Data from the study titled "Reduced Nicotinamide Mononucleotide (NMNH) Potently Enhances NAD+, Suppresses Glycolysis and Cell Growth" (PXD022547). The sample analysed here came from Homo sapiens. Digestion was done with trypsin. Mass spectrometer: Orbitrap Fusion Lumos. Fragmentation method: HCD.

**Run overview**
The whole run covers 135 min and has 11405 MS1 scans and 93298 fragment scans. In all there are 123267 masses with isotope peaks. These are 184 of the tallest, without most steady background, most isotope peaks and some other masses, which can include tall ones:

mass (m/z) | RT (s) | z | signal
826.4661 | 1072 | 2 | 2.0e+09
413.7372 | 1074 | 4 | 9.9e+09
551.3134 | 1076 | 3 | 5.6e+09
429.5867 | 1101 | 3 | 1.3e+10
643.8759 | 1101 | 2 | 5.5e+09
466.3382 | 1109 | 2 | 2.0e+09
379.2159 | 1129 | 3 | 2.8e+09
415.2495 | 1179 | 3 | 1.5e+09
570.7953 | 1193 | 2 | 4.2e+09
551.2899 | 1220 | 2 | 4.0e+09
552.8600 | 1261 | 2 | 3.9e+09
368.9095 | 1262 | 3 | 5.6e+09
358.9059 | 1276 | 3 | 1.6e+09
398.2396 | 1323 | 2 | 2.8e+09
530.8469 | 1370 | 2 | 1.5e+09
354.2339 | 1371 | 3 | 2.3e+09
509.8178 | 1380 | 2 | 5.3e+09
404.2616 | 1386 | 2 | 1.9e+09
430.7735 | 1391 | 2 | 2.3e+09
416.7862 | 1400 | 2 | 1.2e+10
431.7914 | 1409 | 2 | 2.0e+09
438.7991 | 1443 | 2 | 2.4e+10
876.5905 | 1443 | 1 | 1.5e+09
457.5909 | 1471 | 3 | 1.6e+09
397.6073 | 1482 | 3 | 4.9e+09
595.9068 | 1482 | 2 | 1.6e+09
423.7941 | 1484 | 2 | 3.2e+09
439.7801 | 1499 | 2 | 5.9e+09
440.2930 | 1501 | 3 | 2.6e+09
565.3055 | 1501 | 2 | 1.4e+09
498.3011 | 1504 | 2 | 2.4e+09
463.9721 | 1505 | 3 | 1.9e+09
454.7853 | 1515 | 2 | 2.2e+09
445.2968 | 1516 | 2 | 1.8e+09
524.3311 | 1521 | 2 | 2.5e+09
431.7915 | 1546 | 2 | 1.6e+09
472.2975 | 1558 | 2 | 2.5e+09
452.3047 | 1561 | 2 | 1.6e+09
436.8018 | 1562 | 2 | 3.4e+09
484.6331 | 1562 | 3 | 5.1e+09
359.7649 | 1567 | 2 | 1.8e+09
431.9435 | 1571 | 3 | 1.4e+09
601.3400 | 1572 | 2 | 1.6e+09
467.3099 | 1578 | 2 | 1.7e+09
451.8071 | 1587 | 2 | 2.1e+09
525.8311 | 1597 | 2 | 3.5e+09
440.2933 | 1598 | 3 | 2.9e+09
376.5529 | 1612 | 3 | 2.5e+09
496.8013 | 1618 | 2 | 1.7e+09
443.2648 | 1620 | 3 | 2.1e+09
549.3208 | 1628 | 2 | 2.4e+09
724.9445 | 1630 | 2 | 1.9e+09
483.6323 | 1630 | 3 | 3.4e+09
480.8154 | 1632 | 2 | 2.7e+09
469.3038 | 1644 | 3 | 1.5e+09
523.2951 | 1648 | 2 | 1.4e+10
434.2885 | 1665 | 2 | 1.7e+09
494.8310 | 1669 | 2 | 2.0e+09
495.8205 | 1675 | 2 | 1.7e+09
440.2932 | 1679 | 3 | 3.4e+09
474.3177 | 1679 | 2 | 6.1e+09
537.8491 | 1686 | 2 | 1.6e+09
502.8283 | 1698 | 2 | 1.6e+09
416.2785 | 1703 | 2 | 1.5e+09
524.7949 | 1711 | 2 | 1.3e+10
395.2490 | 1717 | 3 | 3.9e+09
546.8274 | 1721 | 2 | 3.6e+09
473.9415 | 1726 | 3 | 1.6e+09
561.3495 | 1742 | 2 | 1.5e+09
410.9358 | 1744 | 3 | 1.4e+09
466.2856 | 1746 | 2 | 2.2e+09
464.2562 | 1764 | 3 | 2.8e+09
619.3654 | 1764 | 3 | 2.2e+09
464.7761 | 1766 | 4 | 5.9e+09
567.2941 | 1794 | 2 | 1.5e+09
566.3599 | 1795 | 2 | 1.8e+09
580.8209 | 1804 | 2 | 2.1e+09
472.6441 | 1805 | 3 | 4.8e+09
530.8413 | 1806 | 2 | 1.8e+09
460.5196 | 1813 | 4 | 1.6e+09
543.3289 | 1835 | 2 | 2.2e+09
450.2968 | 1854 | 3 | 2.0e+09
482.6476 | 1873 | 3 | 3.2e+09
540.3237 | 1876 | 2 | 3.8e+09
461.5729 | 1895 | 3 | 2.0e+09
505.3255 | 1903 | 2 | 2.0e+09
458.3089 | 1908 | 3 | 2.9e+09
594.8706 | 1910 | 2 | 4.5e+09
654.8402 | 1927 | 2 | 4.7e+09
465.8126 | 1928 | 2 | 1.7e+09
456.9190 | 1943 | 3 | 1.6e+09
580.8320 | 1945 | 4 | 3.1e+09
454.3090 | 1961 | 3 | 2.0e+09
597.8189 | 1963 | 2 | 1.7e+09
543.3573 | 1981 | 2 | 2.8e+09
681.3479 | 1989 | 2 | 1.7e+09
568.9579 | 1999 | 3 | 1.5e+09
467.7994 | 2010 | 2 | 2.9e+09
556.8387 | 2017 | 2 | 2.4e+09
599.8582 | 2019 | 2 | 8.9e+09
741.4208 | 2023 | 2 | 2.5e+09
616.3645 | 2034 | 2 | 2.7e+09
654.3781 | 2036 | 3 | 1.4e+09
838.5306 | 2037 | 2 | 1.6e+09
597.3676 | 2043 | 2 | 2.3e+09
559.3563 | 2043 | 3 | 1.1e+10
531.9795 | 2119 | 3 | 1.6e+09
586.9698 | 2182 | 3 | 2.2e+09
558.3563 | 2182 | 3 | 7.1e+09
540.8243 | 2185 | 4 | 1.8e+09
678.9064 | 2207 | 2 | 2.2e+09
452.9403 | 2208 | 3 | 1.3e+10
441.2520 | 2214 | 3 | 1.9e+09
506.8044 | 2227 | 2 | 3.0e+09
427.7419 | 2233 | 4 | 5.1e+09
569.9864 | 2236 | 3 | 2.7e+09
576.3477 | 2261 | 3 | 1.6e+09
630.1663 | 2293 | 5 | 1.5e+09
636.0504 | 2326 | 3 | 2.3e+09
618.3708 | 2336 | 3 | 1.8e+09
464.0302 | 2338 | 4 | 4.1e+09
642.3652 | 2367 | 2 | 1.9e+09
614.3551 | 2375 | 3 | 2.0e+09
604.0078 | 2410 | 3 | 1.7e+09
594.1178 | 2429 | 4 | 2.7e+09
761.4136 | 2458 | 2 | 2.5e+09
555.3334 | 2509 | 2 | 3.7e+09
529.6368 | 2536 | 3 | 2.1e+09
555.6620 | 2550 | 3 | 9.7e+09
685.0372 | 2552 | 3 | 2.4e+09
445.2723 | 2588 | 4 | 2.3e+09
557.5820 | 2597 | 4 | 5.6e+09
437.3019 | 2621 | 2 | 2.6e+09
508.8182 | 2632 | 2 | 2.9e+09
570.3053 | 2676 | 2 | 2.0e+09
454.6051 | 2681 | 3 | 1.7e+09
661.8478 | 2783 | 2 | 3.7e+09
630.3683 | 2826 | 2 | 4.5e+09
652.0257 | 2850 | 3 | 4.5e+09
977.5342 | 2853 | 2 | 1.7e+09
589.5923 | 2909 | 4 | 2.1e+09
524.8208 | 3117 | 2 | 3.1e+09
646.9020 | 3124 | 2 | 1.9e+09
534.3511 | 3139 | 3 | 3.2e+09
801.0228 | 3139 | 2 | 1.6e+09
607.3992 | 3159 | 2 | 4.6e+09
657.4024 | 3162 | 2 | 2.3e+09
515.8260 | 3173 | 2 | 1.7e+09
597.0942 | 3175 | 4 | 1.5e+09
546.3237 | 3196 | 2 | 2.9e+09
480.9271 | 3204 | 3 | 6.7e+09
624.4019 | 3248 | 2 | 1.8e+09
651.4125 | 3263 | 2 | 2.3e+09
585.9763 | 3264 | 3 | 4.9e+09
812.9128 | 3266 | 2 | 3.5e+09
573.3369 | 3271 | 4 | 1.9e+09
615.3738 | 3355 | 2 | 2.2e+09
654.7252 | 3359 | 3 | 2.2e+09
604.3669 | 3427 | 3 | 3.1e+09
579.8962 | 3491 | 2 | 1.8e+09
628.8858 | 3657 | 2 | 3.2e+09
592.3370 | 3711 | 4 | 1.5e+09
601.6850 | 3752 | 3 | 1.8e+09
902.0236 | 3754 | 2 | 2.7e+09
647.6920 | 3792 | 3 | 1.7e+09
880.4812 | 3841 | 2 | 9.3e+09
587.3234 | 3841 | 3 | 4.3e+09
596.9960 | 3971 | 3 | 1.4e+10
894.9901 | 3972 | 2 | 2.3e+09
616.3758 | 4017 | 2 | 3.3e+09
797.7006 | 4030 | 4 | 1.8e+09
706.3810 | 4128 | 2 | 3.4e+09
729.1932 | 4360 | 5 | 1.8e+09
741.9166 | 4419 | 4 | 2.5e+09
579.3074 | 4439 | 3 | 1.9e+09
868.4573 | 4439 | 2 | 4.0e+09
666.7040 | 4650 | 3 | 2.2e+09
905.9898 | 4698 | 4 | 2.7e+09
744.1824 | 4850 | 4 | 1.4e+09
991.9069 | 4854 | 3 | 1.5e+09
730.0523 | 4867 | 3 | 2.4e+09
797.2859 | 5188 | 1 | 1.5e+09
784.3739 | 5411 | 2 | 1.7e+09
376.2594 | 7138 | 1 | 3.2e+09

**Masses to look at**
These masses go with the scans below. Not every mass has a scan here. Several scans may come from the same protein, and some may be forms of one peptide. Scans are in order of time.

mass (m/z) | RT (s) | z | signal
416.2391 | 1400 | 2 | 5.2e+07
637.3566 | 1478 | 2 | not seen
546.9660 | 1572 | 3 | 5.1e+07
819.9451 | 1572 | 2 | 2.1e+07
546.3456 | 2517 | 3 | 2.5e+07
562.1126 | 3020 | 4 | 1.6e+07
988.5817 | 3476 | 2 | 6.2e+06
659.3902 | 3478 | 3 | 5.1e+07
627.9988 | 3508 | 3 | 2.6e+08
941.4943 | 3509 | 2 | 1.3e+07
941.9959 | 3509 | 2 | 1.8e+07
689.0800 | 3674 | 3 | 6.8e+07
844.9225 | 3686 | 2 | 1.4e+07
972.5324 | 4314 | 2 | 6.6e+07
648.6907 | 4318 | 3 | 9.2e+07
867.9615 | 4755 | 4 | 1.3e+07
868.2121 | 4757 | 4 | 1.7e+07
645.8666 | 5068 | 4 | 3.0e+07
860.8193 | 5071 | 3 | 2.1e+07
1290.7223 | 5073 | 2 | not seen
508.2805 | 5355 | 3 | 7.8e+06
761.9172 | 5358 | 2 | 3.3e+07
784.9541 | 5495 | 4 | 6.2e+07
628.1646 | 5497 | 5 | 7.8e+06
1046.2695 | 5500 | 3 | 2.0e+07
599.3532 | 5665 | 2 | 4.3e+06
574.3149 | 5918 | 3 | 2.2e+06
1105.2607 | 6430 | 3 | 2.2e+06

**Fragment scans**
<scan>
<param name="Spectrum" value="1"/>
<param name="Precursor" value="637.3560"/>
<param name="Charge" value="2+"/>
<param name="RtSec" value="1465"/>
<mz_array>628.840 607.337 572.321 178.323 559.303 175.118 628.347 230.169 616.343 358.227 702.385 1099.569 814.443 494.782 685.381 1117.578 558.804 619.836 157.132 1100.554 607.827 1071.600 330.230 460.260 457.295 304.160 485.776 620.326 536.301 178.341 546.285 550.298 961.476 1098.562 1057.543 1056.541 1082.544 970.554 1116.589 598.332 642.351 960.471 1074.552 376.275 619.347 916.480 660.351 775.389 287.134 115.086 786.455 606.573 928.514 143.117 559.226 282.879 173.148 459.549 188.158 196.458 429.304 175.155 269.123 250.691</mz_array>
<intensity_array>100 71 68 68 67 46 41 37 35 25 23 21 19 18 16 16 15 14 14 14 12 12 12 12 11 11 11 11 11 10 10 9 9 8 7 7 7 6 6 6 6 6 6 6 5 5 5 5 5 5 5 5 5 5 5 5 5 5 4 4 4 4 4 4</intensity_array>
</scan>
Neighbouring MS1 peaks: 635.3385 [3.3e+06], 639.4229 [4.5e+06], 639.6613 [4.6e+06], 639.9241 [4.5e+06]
Assignments:
175.118  y1 +R
304.160  y2 +E
460.260  y3 +R
702.385  y5 +LE
916.480  y7 +VD
358.227  b1 +(tmt)-Q
457.295  b2 +V
572.321  b3 +D
814.443  b5 +LE
970.554  b6 +R
485.776  b6^2
550.298  b7^2 +E
287.134  y2-17
330.230  a1
429.304  a2
786.455  a5
628.347  parent-18^2
628.840  parent-17^2
230.169  intact tag
Putative peptide: (tmt)-QVDLERER, 98%

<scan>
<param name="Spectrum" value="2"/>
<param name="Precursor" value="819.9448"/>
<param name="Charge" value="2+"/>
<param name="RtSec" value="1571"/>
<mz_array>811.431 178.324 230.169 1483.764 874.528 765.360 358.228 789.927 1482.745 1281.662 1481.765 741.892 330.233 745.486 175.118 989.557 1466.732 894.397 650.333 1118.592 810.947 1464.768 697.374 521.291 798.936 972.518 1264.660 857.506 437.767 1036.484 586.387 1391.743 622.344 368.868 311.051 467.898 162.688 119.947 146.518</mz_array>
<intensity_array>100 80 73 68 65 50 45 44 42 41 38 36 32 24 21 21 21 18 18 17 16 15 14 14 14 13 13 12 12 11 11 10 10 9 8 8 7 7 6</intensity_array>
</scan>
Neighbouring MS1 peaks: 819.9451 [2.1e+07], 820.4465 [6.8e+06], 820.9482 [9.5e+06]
Assignments:
175.118  y1 +R
745.486  y5
874.528  y6 +E
437.767  y6^2
989.557  y7 +D
1118.592  y8 +E
1281.662  y9 +Y
358.228  b1 +(tmt)-Q
521.291  b2 +Y
650.333  b3 +E
765.360  b4 +D
894.397  b5 +E
1036.484  b7 +AA
697.374  b8^2 +K(tmt)
1464.768  b9 +A
586.387  y3-17
857.506  y6-17
330.233  a1
622.344  a3
810.947  parent-18^2
811.431  parent-17^2
230.169  intact tag
Putative peptide: (tmt)-QYEDEAAK(tmt)AR, 99%

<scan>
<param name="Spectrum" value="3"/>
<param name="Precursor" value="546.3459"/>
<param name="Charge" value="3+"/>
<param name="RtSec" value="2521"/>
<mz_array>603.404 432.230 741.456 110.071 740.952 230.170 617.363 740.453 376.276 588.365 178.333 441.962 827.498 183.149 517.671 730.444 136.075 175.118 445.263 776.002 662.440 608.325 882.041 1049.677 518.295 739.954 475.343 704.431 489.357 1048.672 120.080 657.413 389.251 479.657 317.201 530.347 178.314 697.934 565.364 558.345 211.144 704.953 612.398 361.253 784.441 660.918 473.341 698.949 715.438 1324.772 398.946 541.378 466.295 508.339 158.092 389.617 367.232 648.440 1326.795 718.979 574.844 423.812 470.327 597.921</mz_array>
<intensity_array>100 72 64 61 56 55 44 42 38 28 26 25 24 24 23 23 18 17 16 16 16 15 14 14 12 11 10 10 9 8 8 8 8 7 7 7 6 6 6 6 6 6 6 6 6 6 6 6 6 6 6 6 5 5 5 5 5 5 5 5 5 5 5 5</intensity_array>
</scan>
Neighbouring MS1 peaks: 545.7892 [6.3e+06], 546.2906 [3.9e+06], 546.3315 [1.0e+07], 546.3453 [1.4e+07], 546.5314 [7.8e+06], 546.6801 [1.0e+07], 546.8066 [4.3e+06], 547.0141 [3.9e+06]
Assignments:
376.276  y1 +K(tmt)
489.357  y2 +L
423.812  y3^2 +K(tmt)
603.404  y6^2 +PYV
660.918  y7^2 +D
317.201  b1 +(tmt)-S
432.230  b2 +D
574.844  b6^2
136.075  Imm-Y
230.170  intact tag
Putative peptide: (tmt)-SDPYVK(tmt)LK(tmt), 99%

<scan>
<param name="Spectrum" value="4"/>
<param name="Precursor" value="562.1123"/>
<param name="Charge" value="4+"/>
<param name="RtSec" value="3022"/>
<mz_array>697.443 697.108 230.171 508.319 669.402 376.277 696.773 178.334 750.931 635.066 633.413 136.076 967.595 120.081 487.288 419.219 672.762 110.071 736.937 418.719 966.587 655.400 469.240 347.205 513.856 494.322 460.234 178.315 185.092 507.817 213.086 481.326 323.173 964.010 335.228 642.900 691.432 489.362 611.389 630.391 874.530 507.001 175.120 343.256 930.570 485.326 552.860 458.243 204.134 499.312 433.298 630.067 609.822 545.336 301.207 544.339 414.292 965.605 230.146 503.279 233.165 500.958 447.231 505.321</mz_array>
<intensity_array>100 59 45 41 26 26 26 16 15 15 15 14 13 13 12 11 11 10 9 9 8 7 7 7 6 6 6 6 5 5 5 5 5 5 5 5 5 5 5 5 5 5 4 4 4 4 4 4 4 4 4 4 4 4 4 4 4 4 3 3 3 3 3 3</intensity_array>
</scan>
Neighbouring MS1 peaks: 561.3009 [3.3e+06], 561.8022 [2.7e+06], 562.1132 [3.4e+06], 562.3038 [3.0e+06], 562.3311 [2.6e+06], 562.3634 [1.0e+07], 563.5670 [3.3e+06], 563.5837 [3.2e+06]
Assignments:
376.277  y1 +K(tmt)
505.321  y2 +E
481.326  y4^2 +VK(tmt)
507.001  y7^3 +K(tmt)AE
611.389  y10^3 +ALE
635.066  y11^3 +A
343.256  b1 +(tmt)-L
414.292  b2 +A
485.326  b3 +A
642.900  b8^2
230.171  intact tag
Putative peptide: (tmt)-LAALEK(tmt)AEVK(tmt)EK(tmt), 90%

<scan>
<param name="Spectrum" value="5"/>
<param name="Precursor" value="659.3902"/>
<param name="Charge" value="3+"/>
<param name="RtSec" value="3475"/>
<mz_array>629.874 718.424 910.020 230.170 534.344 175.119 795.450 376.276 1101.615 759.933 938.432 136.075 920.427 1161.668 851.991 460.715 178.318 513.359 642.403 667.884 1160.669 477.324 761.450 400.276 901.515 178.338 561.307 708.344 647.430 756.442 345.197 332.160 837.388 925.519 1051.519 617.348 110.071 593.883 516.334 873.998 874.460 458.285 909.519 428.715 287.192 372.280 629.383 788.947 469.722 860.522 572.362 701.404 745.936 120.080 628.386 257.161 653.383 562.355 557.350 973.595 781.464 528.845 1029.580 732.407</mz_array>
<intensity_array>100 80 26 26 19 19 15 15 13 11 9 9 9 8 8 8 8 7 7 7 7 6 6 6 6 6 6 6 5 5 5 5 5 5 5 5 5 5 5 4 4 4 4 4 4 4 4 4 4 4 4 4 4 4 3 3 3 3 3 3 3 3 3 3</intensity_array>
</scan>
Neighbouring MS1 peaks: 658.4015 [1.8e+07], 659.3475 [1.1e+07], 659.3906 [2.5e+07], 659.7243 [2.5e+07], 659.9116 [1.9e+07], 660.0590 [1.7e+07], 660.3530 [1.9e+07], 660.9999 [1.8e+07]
Assignments:
175.119  y1 +R
718.424  y6
667.884  y10^2
732.407  y11^2 +E
788.947  y12^2 +I
287.192  b1 +(tmt)-G
400.276  b2 +L
513.359  b3 +I
642.403  b4 +E
528.845  b6^2 +GK(tmt)
572.362  b7^2 +S
629.874  b8^2 +D
759.933  b10^2 +PY
795.450  b11^2 +A
851.991  b12^2 +L
257.161  y2-17
701.404  y6-17
372.280  a2
653.383  parent-18^3
332.160  int PYA
617.348  int GK(tmt)SD
136.075  Imm-Y
230.170  intact tag
Putative peptide: (tmt)-GLIEGK(tmt)SDPYALVR, 99%

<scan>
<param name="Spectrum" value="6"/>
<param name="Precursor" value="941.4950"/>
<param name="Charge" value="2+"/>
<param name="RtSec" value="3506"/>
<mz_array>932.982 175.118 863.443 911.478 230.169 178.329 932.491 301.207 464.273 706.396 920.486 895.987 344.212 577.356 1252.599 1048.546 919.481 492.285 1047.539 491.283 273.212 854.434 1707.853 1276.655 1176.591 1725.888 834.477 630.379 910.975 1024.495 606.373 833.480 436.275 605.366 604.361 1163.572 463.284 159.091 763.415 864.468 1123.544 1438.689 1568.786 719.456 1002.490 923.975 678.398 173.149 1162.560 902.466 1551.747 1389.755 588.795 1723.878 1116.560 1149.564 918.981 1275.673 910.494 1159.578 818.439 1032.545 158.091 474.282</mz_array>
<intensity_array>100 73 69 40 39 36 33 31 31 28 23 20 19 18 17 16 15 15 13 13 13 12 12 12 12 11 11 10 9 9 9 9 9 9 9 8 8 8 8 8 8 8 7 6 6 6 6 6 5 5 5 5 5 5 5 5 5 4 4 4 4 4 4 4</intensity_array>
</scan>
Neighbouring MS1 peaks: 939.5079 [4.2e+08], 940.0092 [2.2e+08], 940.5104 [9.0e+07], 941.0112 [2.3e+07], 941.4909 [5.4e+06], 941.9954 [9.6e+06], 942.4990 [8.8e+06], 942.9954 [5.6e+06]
Assignments:
175.118  y1 +R
630.379  y4 +WLR
1176.591  y9
588.795  y9^2
301.207  b1 +(tmt)-A
464.273  b2 +Y
577.356  b3 +L
706.396  b4 +E
763.415  b5 +G
864.468  b6 +T
1024.495  b7 +C(cam)
1123.544  b8 +V
1252.599  b9 +E
1438.689  b10 +W
1551.747  b11 +L
1707.853  b12 +R
854.434  b12^2
158.091  y1-17
1159.578  y9-17
273.212  a1
436.275  a2
678.398  a4
932.491  parent-18^2
932.982  parent-17^2
159.091  Imm-W
230.169  intact tag
Putative peptide: (tmt)-AYLEGTC(cam)VEWLRR, 99%

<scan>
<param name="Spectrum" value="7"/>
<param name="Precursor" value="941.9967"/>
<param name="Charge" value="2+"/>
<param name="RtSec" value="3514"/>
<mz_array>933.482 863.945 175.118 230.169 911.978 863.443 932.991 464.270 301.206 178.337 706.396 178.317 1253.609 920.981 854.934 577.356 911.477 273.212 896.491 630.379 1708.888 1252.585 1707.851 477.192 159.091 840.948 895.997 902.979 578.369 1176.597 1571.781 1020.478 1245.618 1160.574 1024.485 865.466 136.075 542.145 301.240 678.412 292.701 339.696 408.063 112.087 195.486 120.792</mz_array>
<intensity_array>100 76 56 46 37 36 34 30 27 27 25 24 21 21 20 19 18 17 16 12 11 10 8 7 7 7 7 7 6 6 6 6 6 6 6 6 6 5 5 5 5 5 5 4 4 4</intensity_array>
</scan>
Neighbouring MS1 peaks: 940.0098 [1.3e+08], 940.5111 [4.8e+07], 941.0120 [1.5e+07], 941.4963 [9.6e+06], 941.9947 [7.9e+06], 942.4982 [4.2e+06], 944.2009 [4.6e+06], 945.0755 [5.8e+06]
Assignments:
175.118  y1 +R
630.379  y4 +WLR
1176.597  y9
301.206  b1 +(tmt)-A
464.270  b2 +Y
577.356  b3 +L
706.396  b4 +E
1024.485  b7 +GTC(cam)
1252.585  b9 +VE
1707.851  b12 +WLR
273.212  a1
932.991  parent-17^2
112.087  Imm-R-17
136.075  Imm-Y
159.091  Imm-W
230.169  intact tag
Putative peptide: (tmt)-AYLEGTC(cam)VEWLRR via the M+1 peak, 99%

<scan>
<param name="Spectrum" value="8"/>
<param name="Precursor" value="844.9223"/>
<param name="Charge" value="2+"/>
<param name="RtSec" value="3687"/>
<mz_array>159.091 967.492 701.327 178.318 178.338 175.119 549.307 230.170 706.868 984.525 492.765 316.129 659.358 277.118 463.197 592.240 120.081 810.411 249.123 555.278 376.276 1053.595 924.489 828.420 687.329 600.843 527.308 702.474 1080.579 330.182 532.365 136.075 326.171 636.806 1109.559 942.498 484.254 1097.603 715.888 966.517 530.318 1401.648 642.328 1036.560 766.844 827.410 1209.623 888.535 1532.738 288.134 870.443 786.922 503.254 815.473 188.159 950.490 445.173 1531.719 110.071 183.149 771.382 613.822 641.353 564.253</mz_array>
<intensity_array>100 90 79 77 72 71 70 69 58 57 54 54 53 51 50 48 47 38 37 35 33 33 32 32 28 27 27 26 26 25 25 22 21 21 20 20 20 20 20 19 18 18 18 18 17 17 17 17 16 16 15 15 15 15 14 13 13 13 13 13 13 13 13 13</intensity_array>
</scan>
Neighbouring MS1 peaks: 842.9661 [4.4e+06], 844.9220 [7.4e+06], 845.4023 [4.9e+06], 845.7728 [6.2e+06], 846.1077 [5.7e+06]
Assignments:
175.119  y1 +R
530.318  y4 +AQR
659.358  y5 +E
984.525  y8 +PLD
492.765  y8^2
1097.603  y9 +L
549.307  y9^2
613.822  y10^2 +E
706.868  y11^2 +W
771.382  y12^2 +E
277.118  b2 +FE
463.197  b3 +W
592.240  b4 +E
641.353  y5-18
642.328  y5-17
870.443  y7-17
966.517  y8-18
967.492  y8-17
484.254  y8-17^2
1080.579  y9-17
1209.623  y10-17
249.123  a2
288.134  int EW-28
316.129  int EW
326.171  int PLD
445.173  int EWE
120.081  Imm-F
159.091  Imm-W
Putative peptide: FEWELPLDEAQRR, 99%

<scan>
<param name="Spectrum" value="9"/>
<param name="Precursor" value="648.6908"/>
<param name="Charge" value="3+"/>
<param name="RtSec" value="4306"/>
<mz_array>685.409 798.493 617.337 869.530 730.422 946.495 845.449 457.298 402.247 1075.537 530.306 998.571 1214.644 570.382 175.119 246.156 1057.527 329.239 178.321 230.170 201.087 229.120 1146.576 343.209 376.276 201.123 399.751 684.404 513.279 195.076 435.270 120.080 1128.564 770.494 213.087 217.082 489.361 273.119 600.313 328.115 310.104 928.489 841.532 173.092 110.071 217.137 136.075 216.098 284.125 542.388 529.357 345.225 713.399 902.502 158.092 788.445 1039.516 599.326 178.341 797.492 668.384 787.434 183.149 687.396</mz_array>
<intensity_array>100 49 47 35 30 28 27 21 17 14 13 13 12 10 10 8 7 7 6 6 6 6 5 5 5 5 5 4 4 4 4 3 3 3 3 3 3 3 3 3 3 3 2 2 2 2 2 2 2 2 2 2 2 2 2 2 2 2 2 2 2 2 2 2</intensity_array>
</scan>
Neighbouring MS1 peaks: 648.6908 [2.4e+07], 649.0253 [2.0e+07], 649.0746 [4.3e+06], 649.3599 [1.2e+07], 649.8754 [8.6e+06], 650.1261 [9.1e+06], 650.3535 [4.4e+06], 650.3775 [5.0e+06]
Assignments:
175.119  y1 +R
246.156  y2 +A
345.225  y3 +V
402.247  y4 +G
530.306  y5 +Q
617.337  y6 +S
730.422  y7 +L
845.449  y8 +D
946.495  y9 +T
1075.537  y10 +E
1146.576  y11 +A
329.239  b1 +(tmt)-V
457.298  b2 +Q
570.382  b3 +L
685.409  b4 +D
798.493  b5 +L
869.530  b6 +A
998.571  b7 +E
1214.644  b9 +TD
158.092  y1-17
513.279  y5-17
599.326  y6-18
600.313  y6-17
713.399  y7-17
928.489  y9-18
1057.527  y10-18
1128.564  y11-18
668.384  b4-17
542.388  a3
770.494  a5
841.532  a6
173.092  int AE-28
201.087  int AE
201.123  int LS
216.098  int SQ
217.082  int TD
229.120  int LD
273.119  int SQG
230.170  intact tag
Putative peptide: (tmt)-VQLDLAETDLSQGVAR, 99%

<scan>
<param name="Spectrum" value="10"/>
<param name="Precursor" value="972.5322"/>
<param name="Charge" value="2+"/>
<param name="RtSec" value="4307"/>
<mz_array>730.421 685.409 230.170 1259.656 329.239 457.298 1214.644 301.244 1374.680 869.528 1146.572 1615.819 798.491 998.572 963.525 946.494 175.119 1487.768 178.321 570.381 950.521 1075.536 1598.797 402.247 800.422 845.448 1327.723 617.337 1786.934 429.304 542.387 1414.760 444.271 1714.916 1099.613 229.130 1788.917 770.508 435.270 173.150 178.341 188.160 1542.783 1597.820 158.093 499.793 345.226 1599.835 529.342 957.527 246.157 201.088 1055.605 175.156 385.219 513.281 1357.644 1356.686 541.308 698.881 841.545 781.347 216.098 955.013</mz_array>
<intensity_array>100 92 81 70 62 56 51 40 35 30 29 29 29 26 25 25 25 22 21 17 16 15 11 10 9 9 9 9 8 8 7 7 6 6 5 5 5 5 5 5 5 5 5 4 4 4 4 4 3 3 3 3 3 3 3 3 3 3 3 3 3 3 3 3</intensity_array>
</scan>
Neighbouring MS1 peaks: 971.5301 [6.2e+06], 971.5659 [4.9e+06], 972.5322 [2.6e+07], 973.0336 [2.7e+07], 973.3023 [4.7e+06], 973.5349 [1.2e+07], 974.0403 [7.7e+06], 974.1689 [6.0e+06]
The same neutral mass as scan 9, in a different charge state and at about the same time. The peaks in common include that scan's y3, y4, y6, y7, y8, y9, y10 and y11.
Assignments:
175.119  y1 +R
246.157  y2 +A
345.226  y3 +V
402.247  y4 +G
617.337  y6 +SQ
730.421  y7 +L
845.448  y8 +D
946.494  y9 +T
1075.536  y10 +E
1146.572  y11 +A
1259.656  y12 +L
1374.680  y13 +D
1487.768  y14 +L
1615.819  y15 +Q
329.239  b1 +(tmt)-V
457.298  b2 +Q
570.381  b3 +L
685.409  b4 +D
798.491  b5 +L
869.528  b6 +A
998.572  b7 +E
1099.613  b8 +T
1214.644  b9 +D
1327.723  b10 +L
1414.760  b11 +S
1599.835  b13 +QG
158.093  y1-17
229.130  y2-17
385.219  y4-17
513.281  y5-17
1356.686  y13-18
1357.644  y13-17
1597.820  y15-18
1598.797  y15-17
301.244  a1
429.304  a2
542.387  a3
963.525  parent-18^2
201.088  int AE
216.098  int SQ
230.170  intact tag
Putative peptide: (tmt)-VQLDLAETDLSQGVAR, 99%

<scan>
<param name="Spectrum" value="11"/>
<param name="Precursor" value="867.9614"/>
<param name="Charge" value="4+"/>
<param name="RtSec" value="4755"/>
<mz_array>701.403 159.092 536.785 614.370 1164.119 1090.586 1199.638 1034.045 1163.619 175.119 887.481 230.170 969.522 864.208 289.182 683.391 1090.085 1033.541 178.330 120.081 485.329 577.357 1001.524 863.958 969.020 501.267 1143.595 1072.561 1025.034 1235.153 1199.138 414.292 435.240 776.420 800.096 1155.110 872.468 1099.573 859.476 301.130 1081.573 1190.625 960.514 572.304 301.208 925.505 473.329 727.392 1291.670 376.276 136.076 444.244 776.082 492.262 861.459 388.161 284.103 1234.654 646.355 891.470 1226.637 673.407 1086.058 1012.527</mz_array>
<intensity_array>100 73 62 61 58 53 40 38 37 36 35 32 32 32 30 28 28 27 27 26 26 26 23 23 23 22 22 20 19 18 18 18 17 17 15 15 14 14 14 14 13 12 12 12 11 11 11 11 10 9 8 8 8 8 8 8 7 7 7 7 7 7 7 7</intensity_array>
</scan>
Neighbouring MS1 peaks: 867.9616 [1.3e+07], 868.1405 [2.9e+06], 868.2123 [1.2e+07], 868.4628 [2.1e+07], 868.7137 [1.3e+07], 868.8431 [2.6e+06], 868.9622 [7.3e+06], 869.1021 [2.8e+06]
Assignments:
175.119  y1 +R
577.357  y4 +VFR
289.182  y4^2
925.505  y14^2
969.020  y15^2 +S
646.355  y15^3
1033.541  y16^2 +E
1090.085  y17^2 +L
1163.619  y18^2 +F
776.082  y18^3
1199.138  y19^2 +A
1234.654  y20^2 +A
1291.670  y21^2 +N
861.459  y21^3
301.208  b1 +(tmt)-A
414.292  b2 +L
485.329  b3 +A
614.370  b4 +E
701.403  b5 +S
887.481  b6 +W
1001.524  b7 +N
1072.561  b8 +A
1143.595  b9 +A
960.514  y15-17^2
1025.034  y16-17^2
1081.573  y17-17^2
1155.110  y18-17^2
1190.625  y19-17^2
683.391  b5-18
673.407  a5
301.130  int WN
388.161  int SWN
120.081  Imm-F
159.092  Imm-W
230.170  intact tag
776.420  y18^3 M+1
969.522  y15^2 M+1
1034.045  y16^2 M+1
1090.586  y17^2 M+1
1164.119  y18^2 M+1
1199.638  y19^2 M+1
1235.153  y20^2 M+1
Putative peptide: (tmt)-ALAESWNAAFLESSAK(tmt)ENQTAVDVFRR, 99%

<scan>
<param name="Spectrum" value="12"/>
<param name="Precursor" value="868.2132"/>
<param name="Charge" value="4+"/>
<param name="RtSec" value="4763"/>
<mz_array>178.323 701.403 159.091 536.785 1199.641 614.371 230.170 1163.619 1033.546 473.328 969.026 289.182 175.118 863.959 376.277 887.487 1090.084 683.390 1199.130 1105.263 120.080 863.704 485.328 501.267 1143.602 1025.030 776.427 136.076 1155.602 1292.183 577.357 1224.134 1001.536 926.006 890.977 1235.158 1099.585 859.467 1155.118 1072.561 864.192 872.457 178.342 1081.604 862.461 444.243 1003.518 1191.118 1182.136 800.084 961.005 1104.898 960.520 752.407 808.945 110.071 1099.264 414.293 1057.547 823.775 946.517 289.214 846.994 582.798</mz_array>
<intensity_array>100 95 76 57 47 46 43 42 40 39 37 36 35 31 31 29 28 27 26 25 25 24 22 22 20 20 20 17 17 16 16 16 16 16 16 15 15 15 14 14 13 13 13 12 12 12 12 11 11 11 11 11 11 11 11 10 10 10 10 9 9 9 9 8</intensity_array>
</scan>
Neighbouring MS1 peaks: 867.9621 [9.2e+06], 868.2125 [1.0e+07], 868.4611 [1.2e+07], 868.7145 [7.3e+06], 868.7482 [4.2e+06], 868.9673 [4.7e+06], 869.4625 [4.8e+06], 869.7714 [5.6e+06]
Assignments:
175.118  y1 +R
577.357  y4 +VFR
289.182  y4^2
969.026  y15^2
1033.546  y16^2 +E
1090.084  y17^2 +L
1163.619  y18^2 +F
1199.130  y19^2 +A
414.293  b2 +(tmt)-AL
485.328  b3 +A
614.371  b4 +E
701.403  b5 +S
887.487  b6 +W
1001.536  b7 +N
1072.561  b8 +A
1143.602  b9 +A
946.517  y8-17
960.520  y15-17^2
1025.030  y16-17^2
1155.118  y18-17^2
683.390  b5-18
863.704  parent-17^4
120.080  Imm-F
159.091  Imm-W
230.170  intact tag
863.959  parent-17^4 M+1
1199.641  y19^2 M+1
Putative peptide: (tmt)-ALAESWNAAFLESSAK(tmt)ENQTAVDVFRR via the M+1 peak, 99%

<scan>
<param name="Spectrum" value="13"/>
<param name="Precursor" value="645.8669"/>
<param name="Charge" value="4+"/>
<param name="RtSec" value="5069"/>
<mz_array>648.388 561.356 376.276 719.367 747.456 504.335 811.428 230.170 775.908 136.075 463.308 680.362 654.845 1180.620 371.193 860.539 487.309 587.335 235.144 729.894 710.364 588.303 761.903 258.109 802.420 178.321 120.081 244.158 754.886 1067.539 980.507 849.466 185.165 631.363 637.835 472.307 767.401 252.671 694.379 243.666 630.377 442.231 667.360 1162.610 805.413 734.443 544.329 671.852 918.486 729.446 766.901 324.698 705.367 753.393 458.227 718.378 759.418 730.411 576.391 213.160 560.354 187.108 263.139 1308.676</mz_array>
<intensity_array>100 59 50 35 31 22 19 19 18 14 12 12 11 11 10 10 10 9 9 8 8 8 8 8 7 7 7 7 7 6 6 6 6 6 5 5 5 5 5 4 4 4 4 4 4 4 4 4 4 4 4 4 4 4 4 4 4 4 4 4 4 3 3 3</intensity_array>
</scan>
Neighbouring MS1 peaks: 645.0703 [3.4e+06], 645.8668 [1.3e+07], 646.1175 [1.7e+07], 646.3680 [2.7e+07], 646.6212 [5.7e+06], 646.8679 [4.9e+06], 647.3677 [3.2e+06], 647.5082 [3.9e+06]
Assignments:
376.276  y1 +K(tmt)
504.335  y2 +Q
252.671  y2^2
561.356  y3 +G
648.388  y4 +S
324.698  y4^2
747.456  y5 +V
860.539  y6 +L
263.139  b2 +YV
734.443  b4 +NK(tmt)
849.466  b5 +D
980.507  b6 +M
1067.539  b7 +S
1180.620  b8 +I
1308.676  b9 +Q
654.845  b9^2
719.367  b10^2 +E
775.908  b11^2 +L
811.428  b12^2 +A
487.309  y2-17
244.158  y2-17^2
544.329  y3-17
630.377  y4-18
631.363  y4-17
729.446  y5-18
1162.610  b8-18
710.364  b10-18^2
766.901  b11-18^2
767.401  b11-17^2
802.420  b12-18^2
235.144  a2
185.165  int VL-28
187.108  int VS
213.160  int VL
258.109  int QE
371.193  int IQE
442.231  int QELA
458.227  int SIQE
472.307  int NK(tmt)
587.335  int NK(tmt)D
718.378  int NK(tmt)DM
136.075  Imm-Y
230.170  intact tag
Putative peptide: YVNK(tmt)DMSIQELAVLVSGQK(tmt), 99%

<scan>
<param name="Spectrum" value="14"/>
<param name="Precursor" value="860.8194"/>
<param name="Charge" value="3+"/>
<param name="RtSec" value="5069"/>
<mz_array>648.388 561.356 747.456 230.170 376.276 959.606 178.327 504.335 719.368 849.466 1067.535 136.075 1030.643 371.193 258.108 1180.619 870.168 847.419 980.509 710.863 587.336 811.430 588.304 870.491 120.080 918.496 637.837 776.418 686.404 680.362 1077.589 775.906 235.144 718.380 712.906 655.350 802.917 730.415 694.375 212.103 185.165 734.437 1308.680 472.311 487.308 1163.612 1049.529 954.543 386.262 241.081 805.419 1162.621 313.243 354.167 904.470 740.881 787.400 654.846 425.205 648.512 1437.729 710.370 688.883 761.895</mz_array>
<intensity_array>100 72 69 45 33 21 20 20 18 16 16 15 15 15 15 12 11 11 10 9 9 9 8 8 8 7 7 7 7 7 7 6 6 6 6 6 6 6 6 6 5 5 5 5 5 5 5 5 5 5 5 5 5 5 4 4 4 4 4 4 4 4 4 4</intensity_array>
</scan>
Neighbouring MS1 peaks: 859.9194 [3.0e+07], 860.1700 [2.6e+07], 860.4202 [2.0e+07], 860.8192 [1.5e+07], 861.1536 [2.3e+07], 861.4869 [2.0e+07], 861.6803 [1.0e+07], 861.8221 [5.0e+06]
The same neutral mass as scan 13, in a different charge state and at about the same time. Recurring here: scan 13's b10^2, b11^2, b12^2, y1, y2, y3, y4 and y5.
Assignments:
376.276  y1 +K(tmt)
504.335  y2 +Q
561.356  y3 +G
648.388  y4 +S
747.456  y5 +V
959.606  y7 +VL
1030.643  y8 +A
734.437  b4
849.466  b5 +D
980.509  b6 +M
1067.535  b7 +S
1180.619  b8 +I
1308.680  b9 +Q
654.846  b9^2
1437.729  b10 +E
719.368  b10^2
775.906  b11^2 +L
811.430  b12^2 +A
487.308  y2-17
1049.529  b7-18
1162.621  b8-18
1163.612  b8-17
710.370  b10-18^2
710.863  b10-17^2
802.917  b12-17^2
235.144  a2
258.108  int QE
371.193  int IQE
472.311  int NK(tmt)
587.336  int NK(tmt)D
686.404  int VNK(tmt)D
718.380  int NK(tmt)DM
136.075  Imm-Y
230.170  intact tag
655.350  b9^2 M+1
Putative peptide: YVNK(tmt)DMSIQELAVLVSGQK(tmt), 99%

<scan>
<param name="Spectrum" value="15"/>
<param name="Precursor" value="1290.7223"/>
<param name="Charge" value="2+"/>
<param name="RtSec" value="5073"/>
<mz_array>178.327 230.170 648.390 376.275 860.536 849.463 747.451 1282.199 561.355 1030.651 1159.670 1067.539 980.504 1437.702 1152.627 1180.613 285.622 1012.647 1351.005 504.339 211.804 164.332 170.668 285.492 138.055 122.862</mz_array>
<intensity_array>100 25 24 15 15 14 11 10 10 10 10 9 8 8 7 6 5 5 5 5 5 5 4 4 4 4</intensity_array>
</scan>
The same neutral mass as scan 14, in a different charge state and at about the same time. Recurring here: scan 14's b8, b10, y1, y2, y3, y4, y5 and y8.
Assignments:
376.275  y1 +K(tmt)
504.339  y2 +Q
561.355  y3 +G
648.390  y4 +S
747.451  y5 +V
860.536  y6 +L
1030.651  y8 +AV
1159.670  y17^2
849.463  b5
980.504  b6 +M
1067.539  b7 +S
1180.613  b8 +I
1437.702  b10 +QE
1012.647  y8-18
1152.627  a8
1282.199  parent-17^2
230.170  intact tag
Putative peptide: YVNK(tmt)DMSIQELAVLVSGQK(tmt), 99%

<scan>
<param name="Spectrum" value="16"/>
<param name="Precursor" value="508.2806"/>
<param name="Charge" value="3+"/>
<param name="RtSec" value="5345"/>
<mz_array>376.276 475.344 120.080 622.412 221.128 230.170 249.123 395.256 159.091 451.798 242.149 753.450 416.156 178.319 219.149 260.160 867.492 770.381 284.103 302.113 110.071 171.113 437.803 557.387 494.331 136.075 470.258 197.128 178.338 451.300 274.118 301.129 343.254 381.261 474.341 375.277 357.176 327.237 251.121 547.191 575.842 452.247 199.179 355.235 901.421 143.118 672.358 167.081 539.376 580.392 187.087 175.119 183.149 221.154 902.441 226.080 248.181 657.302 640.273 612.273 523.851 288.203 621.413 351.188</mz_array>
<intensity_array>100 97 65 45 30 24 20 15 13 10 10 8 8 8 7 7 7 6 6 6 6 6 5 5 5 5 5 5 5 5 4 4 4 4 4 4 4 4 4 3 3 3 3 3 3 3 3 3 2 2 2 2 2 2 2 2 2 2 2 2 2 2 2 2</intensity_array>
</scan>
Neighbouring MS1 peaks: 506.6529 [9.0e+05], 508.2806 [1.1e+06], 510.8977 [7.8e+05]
Assignments:
376.276  y1 +K(tmt)
475.344  y2 +V
622.412  y3 +F
753.450  y4 +M
867.492  y5 +N
242.149  b3 +AGL
355.235  b4 +I
470.258  b5 +D
770.381  b7 +WN
901.421  b8 +M
452.247  b5-18
327.237  a4
143.118  int GL-28
171.113  int GL
274.118  int DW-28
301.129  int WN
302.113  int DW
416.156  int DWN
547.191  int DWNM
120.080  Imm-F
159.091  Imm-W
230.170  intact tag
Putative peptide: AGLIDWNMFVK(tmt), 99%

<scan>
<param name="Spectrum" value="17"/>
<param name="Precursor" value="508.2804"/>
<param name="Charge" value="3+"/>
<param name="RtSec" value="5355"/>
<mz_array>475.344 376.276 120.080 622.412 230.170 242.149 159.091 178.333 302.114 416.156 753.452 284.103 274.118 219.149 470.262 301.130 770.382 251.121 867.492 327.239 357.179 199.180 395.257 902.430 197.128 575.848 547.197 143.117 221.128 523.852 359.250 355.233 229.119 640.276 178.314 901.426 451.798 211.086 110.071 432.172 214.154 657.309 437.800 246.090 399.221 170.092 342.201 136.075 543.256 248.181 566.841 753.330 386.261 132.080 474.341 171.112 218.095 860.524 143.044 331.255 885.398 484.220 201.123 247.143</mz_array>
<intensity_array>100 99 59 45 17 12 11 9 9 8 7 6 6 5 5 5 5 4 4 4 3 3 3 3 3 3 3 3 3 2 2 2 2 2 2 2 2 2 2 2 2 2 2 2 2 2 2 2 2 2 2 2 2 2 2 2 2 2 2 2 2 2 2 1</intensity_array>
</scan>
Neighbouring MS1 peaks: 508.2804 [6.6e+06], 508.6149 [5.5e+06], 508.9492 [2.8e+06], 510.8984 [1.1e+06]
The same precursor as scan 16 and at about the same time. Shared peaks include scan 16's b5, b7, b8, y1, y2, y3, y4 and y5.
Assignments:
376.276  y1 +K(tmt)
475.344  y2 +V
622.412  y3 +F
753.452  y4 +M
867.492  y5 +N
242.149  b3 +AGL
355.233  b4 +I
470.262  b5 +D
770.382  b7 +WN
901.426  b8 +M
359.250  y1-17
214.154  a3
327.239  a4
143.117  int GL-28
171.112  int GL
201.123  int ID-28
218.095  int NM-28
219.149  int FV-28
229.119  int ID
246.090  int NM
247.143  int FV
274.118  int DW-28
301.130  int WN
302.114  int DW
342.201  int LID
399.221  int GLID
416.156  int DWN
432.172  int WNM
547.197  int DWNM
120.080  Imm-F
159.091  Imm-W
230.170  intact tag
Putative peptide: AGLIDWNMFVK(tmt), 99%

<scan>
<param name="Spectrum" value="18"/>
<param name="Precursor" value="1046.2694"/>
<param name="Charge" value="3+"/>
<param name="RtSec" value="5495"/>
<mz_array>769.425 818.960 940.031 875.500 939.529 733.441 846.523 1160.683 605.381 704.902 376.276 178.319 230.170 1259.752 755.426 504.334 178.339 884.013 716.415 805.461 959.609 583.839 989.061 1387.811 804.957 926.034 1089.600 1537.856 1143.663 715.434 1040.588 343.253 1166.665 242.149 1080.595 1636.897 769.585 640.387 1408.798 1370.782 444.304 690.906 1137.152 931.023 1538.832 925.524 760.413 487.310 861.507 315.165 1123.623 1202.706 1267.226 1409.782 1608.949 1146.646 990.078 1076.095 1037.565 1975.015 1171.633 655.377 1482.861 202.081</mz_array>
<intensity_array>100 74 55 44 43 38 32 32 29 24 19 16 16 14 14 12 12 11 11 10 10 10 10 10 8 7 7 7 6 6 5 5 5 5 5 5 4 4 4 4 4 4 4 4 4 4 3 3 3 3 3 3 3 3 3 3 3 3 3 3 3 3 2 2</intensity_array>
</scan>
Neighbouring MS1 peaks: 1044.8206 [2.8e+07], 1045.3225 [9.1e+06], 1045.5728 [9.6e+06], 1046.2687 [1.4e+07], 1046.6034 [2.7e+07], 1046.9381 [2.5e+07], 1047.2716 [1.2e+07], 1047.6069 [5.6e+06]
Assignments:
376.276  y1 +K(tmt)
504.334  y2 +Q
605.381  y3 +T
733.441  y4 +Q
846.523  y5 +I
959.609  y6 +L
1160.683  y8 +NS
1259.752  y9 +V
1387.811  y10 +Q
343.253  b1 +(tmt)-L
444.304  b2 +T
1166.665  b9
583.839  b9^2
640.387  b10^2 +L
1408.798  b11 +E
704.902  b11^2
769.425  b12^2 +E
1636.897  b13 +V
818.960  b13^2
875.500  b14^2 +L
939.529  b15^2 +Q
989.061  b16^2 +V
1089.600  b18^2 +NS
487.310  y2-17
715.434  y4-18
716.415  y4-17
1143.663  y8-17
1370.782  y10-17
760.413  b12-18^2
931.023  b15-17^2
1037.565  b17-17^2
1080.595  b18-18^2
1040.588  parent-17^3
202.081  int NS
242.149  int LQ
315.165  int NSL
230.170  intact tag
940.031  b15^2 M+1
Putative peptide: (tmt)-LTPRPTAAELEEVLQVNSLIQTQK(tmt), 99%

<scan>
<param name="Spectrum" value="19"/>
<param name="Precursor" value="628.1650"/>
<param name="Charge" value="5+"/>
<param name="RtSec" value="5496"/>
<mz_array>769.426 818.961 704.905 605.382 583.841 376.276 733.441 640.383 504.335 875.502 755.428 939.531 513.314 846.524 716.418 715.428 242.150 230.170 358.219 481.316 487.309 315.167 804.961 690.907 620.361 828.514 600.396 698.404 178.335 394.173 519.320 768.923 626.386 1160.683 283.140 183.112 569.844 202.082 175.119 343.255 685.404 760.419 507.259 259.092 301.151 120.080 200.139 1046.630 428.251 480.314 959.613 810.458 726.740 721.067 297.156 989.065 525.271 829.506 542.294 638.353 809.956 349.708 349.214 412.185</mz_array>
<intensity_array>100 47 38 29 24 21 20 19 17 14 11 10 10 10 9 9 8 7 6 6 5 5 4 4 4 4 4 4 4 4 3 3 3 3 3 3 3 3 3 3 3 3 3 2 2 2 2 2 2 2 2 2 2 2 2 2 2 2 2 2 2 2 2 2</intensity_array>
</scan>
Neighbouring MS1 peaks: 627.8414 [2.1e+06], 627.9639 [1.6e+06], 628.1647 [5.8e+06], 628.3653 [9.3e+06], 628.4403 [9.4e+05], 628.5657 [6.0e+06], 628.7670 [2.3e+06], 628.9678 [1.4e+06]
Same neutral mass as scan 18, in a different charge state and at about the same time. Recurring here: scan 18's b16^2, y1, y2, y3, y4, y5, y6 and y8.
Assignments:
376.276  y1 +K(tmt)
504.335  y2 +Q
605.382  y3 +T
733.441  y4 +Q
846.524  y5 +I
959.613  y6 +L
480.314  y6^2
1160.683  y8 +NS
343.255  b1 +(tmt)-L
519.320  b8^2
583.841  b9^2 +E
640.383  b10^2 +L
704.905  b11^2 +E
769.426  b12^2 +E
818.961  b13^2 +V
875.502  b14^2 +L
939.531  b15^2 +Q
989.065  b16^2 +V
487.309  y2-17
715.428  y4-18
716.418  y4-17
358.219  y4-18^2
828.514  y5-18
829.506  y5-17
685.404  y10-18^2
760.419  b12-18^2
809.956  b13-18^2
202.082  int NS
242.150  int LQ
259.092  int EE
283.140  int VNS-18
297.156  int NSL-18
301.151  int VNS
315.167  int NSL
428.251  int NSLI
230.170  intact tag
810.458  b13-18^2 M+1
Putative peptide: (tmt)-LTPRPTAAELEEVLQVNSLIQTQK(tmt), 99%

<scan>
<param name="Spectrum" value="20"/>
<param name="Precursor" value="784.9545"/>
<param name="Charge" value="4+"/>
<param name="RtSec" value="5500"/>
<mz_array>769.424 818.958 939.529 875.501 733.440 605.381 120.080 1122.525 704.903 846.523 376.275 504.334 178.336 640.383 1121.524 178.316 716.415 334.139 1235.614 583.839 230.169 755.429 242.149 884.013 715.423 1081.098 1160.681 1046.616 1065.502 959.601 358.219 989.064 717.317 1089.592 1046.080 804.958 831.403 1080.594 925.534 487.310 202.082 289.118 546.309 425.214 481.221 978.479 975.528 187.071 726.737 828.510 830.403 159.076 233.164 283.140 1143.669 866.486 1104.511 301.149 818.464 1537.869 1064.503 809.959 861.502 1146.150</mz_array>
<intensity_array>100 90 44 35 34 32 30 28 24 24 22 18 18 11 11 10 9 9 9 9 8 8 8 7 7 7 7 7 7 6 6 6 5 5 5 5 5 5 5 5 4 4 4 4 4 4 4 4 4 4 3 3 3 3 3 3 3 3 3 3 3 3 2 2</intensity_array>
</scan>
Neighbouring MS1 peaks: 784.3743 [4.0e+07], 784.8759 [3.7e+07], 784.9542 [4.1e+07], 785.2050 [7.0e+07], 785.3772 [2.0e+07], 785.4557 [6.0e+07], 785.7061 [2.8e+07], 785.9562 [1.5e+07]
The same neutral mass as scan 19, at another charge and at about the same time. The peaks in common include scan 19's b16^2, y1, y2, y3, y4, y5, y6 and y8.
Assignments:
376.275  y1 +K(tmt)
504.334  y2 +Q
605.381  y3 +T
733.440  y4 +Q
846.523  y5 +I
959.601  y6 +L
1160.681  y8 +NS
583.839  b9^2
640.383  b10^2 +L
704.903  b11^2 +E
769.424  b12^2 +E
818.958  b13^2 +V
875.501  b14^2 +L
939.529  b15^2 +Q
989.064  b16^2 +V
1046.080  b17^2 +N
1089.592  b18^2 +S
1146.150  b19^2 +L
487.310  y2-17
715.423  y4-18
716.415  y4-17
358.219  y4-18^2
828.510  y5-18
809.959  b13-18^2
1080.594  b18-18^2
202.082  int NS
242.149  int LQ
283.140  int VNS-18
301.149  int VNS
230.169  intact tag
1081.098  b18-18^2 M+1
Putative peptide: (tmt)-LTPRPTAAELEEVLQVNSLIQTQK(tmt), 99%

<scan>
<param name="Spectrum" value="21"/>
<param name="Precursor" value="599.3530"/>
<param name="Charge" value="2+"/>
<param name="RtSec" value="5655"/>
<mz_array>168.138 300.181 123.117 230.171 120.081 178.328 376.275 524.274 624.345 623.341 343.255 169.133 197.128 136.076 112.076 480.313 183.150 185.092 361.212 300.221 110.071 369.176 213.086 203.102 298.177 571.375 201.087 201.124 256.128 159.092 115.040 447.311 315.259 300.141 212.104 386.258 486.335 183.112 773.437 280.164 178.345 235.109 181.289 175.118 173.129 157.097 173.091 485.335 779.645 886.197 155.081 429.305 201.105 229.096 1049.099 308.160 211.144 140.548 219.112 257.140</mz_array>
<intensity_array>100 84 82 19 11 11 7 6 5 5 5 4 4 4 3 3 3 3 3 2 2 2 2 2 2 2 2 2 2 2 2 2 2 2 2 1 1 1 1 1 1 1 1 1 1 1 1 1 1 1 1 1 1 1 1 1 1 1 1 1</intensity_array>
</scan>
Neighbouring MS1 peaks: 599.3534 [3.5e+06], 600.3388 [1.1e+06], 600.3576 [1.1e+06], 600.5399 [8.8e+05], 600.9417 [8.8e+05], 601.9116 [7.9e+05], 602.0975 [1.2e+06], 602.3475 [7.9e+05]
Assignments: none
Putative peptide: not identified

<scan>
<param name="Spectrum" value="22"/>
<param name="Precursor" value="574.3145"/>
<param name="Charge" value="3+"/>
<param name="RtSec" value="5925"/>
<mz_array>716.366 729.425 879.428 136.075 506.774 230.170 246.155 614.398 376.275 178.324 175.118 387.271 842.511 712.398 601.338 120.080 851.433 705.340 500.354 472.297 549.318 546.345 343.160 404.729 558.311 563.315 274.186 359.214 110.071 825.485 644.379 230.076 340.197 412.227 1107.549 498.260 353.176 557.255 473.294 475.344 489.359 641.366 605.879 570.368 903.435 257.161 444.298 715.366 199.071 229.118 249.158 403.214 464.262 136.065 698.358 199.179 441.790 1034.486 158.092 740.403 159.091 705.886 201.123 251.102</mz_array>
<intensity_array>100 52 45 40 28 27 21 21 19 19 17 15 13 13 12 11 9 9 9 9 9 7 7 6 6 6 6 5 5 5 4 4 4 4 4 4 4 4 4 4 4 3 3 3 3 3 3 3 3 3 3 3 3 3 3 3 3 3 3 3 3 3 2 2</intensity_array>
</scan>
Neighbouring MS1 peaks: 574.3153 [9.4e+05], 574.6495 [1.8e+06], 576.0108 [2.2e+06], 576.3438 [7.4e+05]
Assignments:
175.118  y1 +R
274.186  y2 +V
387.271  y3 +L
500.354  y4 +L
614.398  y5 +N
729.425  y6 +D
842.511  y7 +I
359.214  b1 +(tmt)-E
472.297  b2 +L
601.338  b3 +E
716.366  b4 +D
879.428  b5 +Y
1107.549  b7 +ID
158.092  y1-17
257.161  y2-17
712.398  y6-17
825.485  y7-17
698.358  b4-18
444.298  a2
851.433  a5
201.123  int ID-28
229.118  int ID
230.076  int DN
343.160  int IDN
136.075  Imm-Y
230.170  intact tag
Putative peptide: (tmt)-ELEDYIDNLLVR, 99%

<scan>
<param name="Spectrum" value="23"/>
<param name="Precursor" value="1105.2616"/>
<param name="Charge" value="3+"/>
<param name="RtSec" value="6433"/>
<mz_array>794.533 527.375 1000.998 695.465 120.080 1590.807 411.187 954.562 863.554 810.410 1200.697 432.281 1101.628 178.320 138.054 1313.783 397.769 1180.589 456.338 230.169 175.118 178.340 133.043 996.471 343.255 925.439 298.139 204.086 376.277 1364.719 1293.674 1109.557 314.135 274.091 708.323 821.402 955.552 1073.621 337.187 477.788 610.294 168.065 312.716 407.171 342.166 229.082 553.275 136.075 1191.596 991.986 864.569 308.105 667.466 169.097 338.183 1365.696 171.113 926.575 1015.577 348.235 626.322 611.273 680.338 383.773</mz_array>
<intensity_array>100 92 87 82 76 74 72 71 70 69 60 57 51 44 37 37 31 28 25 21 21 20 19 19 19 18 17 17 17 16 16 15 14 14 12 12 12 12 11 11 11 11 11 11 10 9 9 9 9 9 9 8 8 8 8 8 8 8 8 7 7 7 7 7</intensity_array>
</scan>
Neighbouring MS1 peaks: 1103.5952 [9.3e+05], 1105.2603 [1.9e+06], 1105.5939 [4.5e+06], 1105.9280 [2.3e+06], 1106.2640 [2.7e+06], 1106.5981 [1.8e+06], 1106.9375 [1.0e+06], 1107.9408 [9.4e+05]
Assignments:
175.118  y1 +R
338.183  y2 +Y
553.275  y4 +SQ
610.294  y5 +G
810.410  y7 +SL
925.439  y8 +D
996.471  y9 +A
1109.557  y10 +L
1180.589  y11 +A
1293.674  y12 +L
1364.719  y13 +A
1590.807  y15 +PE
1000.998  y19^2
343.255  b1 +(tmt)-L
456.338  b2 +I
527.375  b3 +A
695.465  b5 +PA
794.533  b6 +V
954.562  b7 +C(cam)
1101.628  b8 +F
1200.697  b9 +V
1313.783  b10 +I
991.986  y19-18^2
667.466  a5
169.097  int AP
171.113  int AV
298.139  int PEA
308.105  int C(cam)F
314.135  int PTD
407.171  int VC(cam)F
411.187  int PPTD
120.080  Imm-F
133.043  Imm-C(cam)
136.075  Imm-Y
230.169  intact tag
Putative peptide: (tmt)-LIAPAVC(cam)FVIPPTDPEALALADSLGSQYR, 99%

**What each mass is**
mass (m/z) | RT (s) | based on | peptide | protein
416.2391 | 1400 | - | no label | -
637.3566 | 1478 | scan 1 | (tmt)-QVDLERER | PPL
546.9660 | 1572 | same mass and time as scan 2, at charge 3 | (tmt)-QYEDEAAK(tmt)AR | PPL
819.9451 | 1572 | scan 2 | (tmt)-QYEDEAAK(tmt)AR | PPL
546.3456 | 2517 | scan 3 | (tmt)-SDPYVK(tmt)LK(tmt) | ESYT1 (or a close relative)
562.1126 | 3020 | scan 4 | (tmt)-LAALEK(tmt)AEVK(tmt)EK(tmt) | PPL
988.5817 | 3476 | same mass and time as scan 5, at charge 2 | (tmt)-GLIEGK(tmt)SDPYALVR | ESYT1
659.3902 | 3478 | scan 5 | (tmt)-GLIEGK(tmt)SDPYALVR | ESYT1
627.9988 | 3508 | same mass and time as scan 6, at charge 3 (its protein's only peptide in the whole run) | (tmt)-AYLEGTC(cam)VEWLRR | HLA-C (rests on one peptide)
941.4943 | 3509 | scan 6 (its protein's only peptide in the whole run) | (tmt)-AYLEGTC(cam)VEWLRR | HLA-C (rests on one peptide)
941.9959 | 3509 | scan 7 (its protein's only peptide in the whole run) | (tmt)-AYLEGTC(cam)VEWLRR via the M+1 peak | HLA-C (rests on one peptide)
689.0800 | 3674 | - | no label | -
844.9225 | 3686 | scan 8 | FEWELPLDEAQRR | ESYT1
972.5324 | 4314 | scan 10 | (tmt)-VQLDLAETDLSQGVAR | ESYT1
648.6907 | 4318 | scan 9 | (tmt)-VQLDLAETDLSQGVAR | ESYT1
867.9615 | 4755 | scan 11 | (tmt)-ALAESWNAAFLESSAK(tmt)ENQTAVDVFRR | RHEB
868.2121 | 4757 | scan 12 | (tmt)-ALAESWNAAFLESSAK(tmt)ENQTAVDVFRR via the M+1 peak | RHEB
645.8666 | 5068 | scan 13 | YVNK(tmt)DMSIQELAVLVSGQK(tmt) | PPL
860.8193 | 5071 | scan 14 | YVNK(tmt)DMSIQELAVLVSGQK(tmt) | PPL
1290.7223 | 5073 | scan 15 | YVNK(tmt)DMSIQELAVLVSGQK(tmt) | PPL
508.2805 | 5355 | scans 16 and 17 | AGLIDWNMFVK(tmt) | PPL
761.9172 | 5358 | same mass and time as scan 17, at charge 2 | AGLIDWNMFVK(tmt) | PPL
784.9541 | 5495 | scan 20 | (tmt)-LTPRPTAAELEEVLQVNSLIQTQK(tmt) | ESYT1
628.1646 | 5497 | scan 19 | (tmt)-LTPRPTAAELEEVLQVNSLIQTQK(tmt) | ESYT1
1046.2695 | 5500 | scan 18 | (tmt)-LTPRPTAAELEEVLQVNSLIQTQK(tmt) | ESYT1
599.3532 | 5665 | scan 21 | no label | -
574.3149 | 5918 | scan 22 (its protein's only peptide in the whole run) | (tmt)-ELEDYIDNLLVR | RAB11FIP1 (or a close relative) (rests on one peptide)
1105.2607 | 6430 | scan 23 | (tmt)-LIAPAVC(cam)FVIPPTDPEALALADSLGSQYR | PPL

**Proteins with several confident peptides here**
- Scans 1, 2, 4, 13, 14, 15, 16, 17 and 23: 6 peptides of Periplakin (PPL, O60437). These scans cover residues 443-471, 1136-1145, 1322-1329, 1487-1498, 1677-1687 and 1738-1756 of its 1756 residues.
- Scans 3, 5, 8, 9, 10, 18, 19 and 20: 5 peptides of Extended synaptotagmin-1 (ESYT1, Q9BSJ8). These scans cover residues 350-363, 674-681, 768-791, 1041-1053 and 1076-1091 of its 1104 residues. 1 of the peptides could also come from a close relative.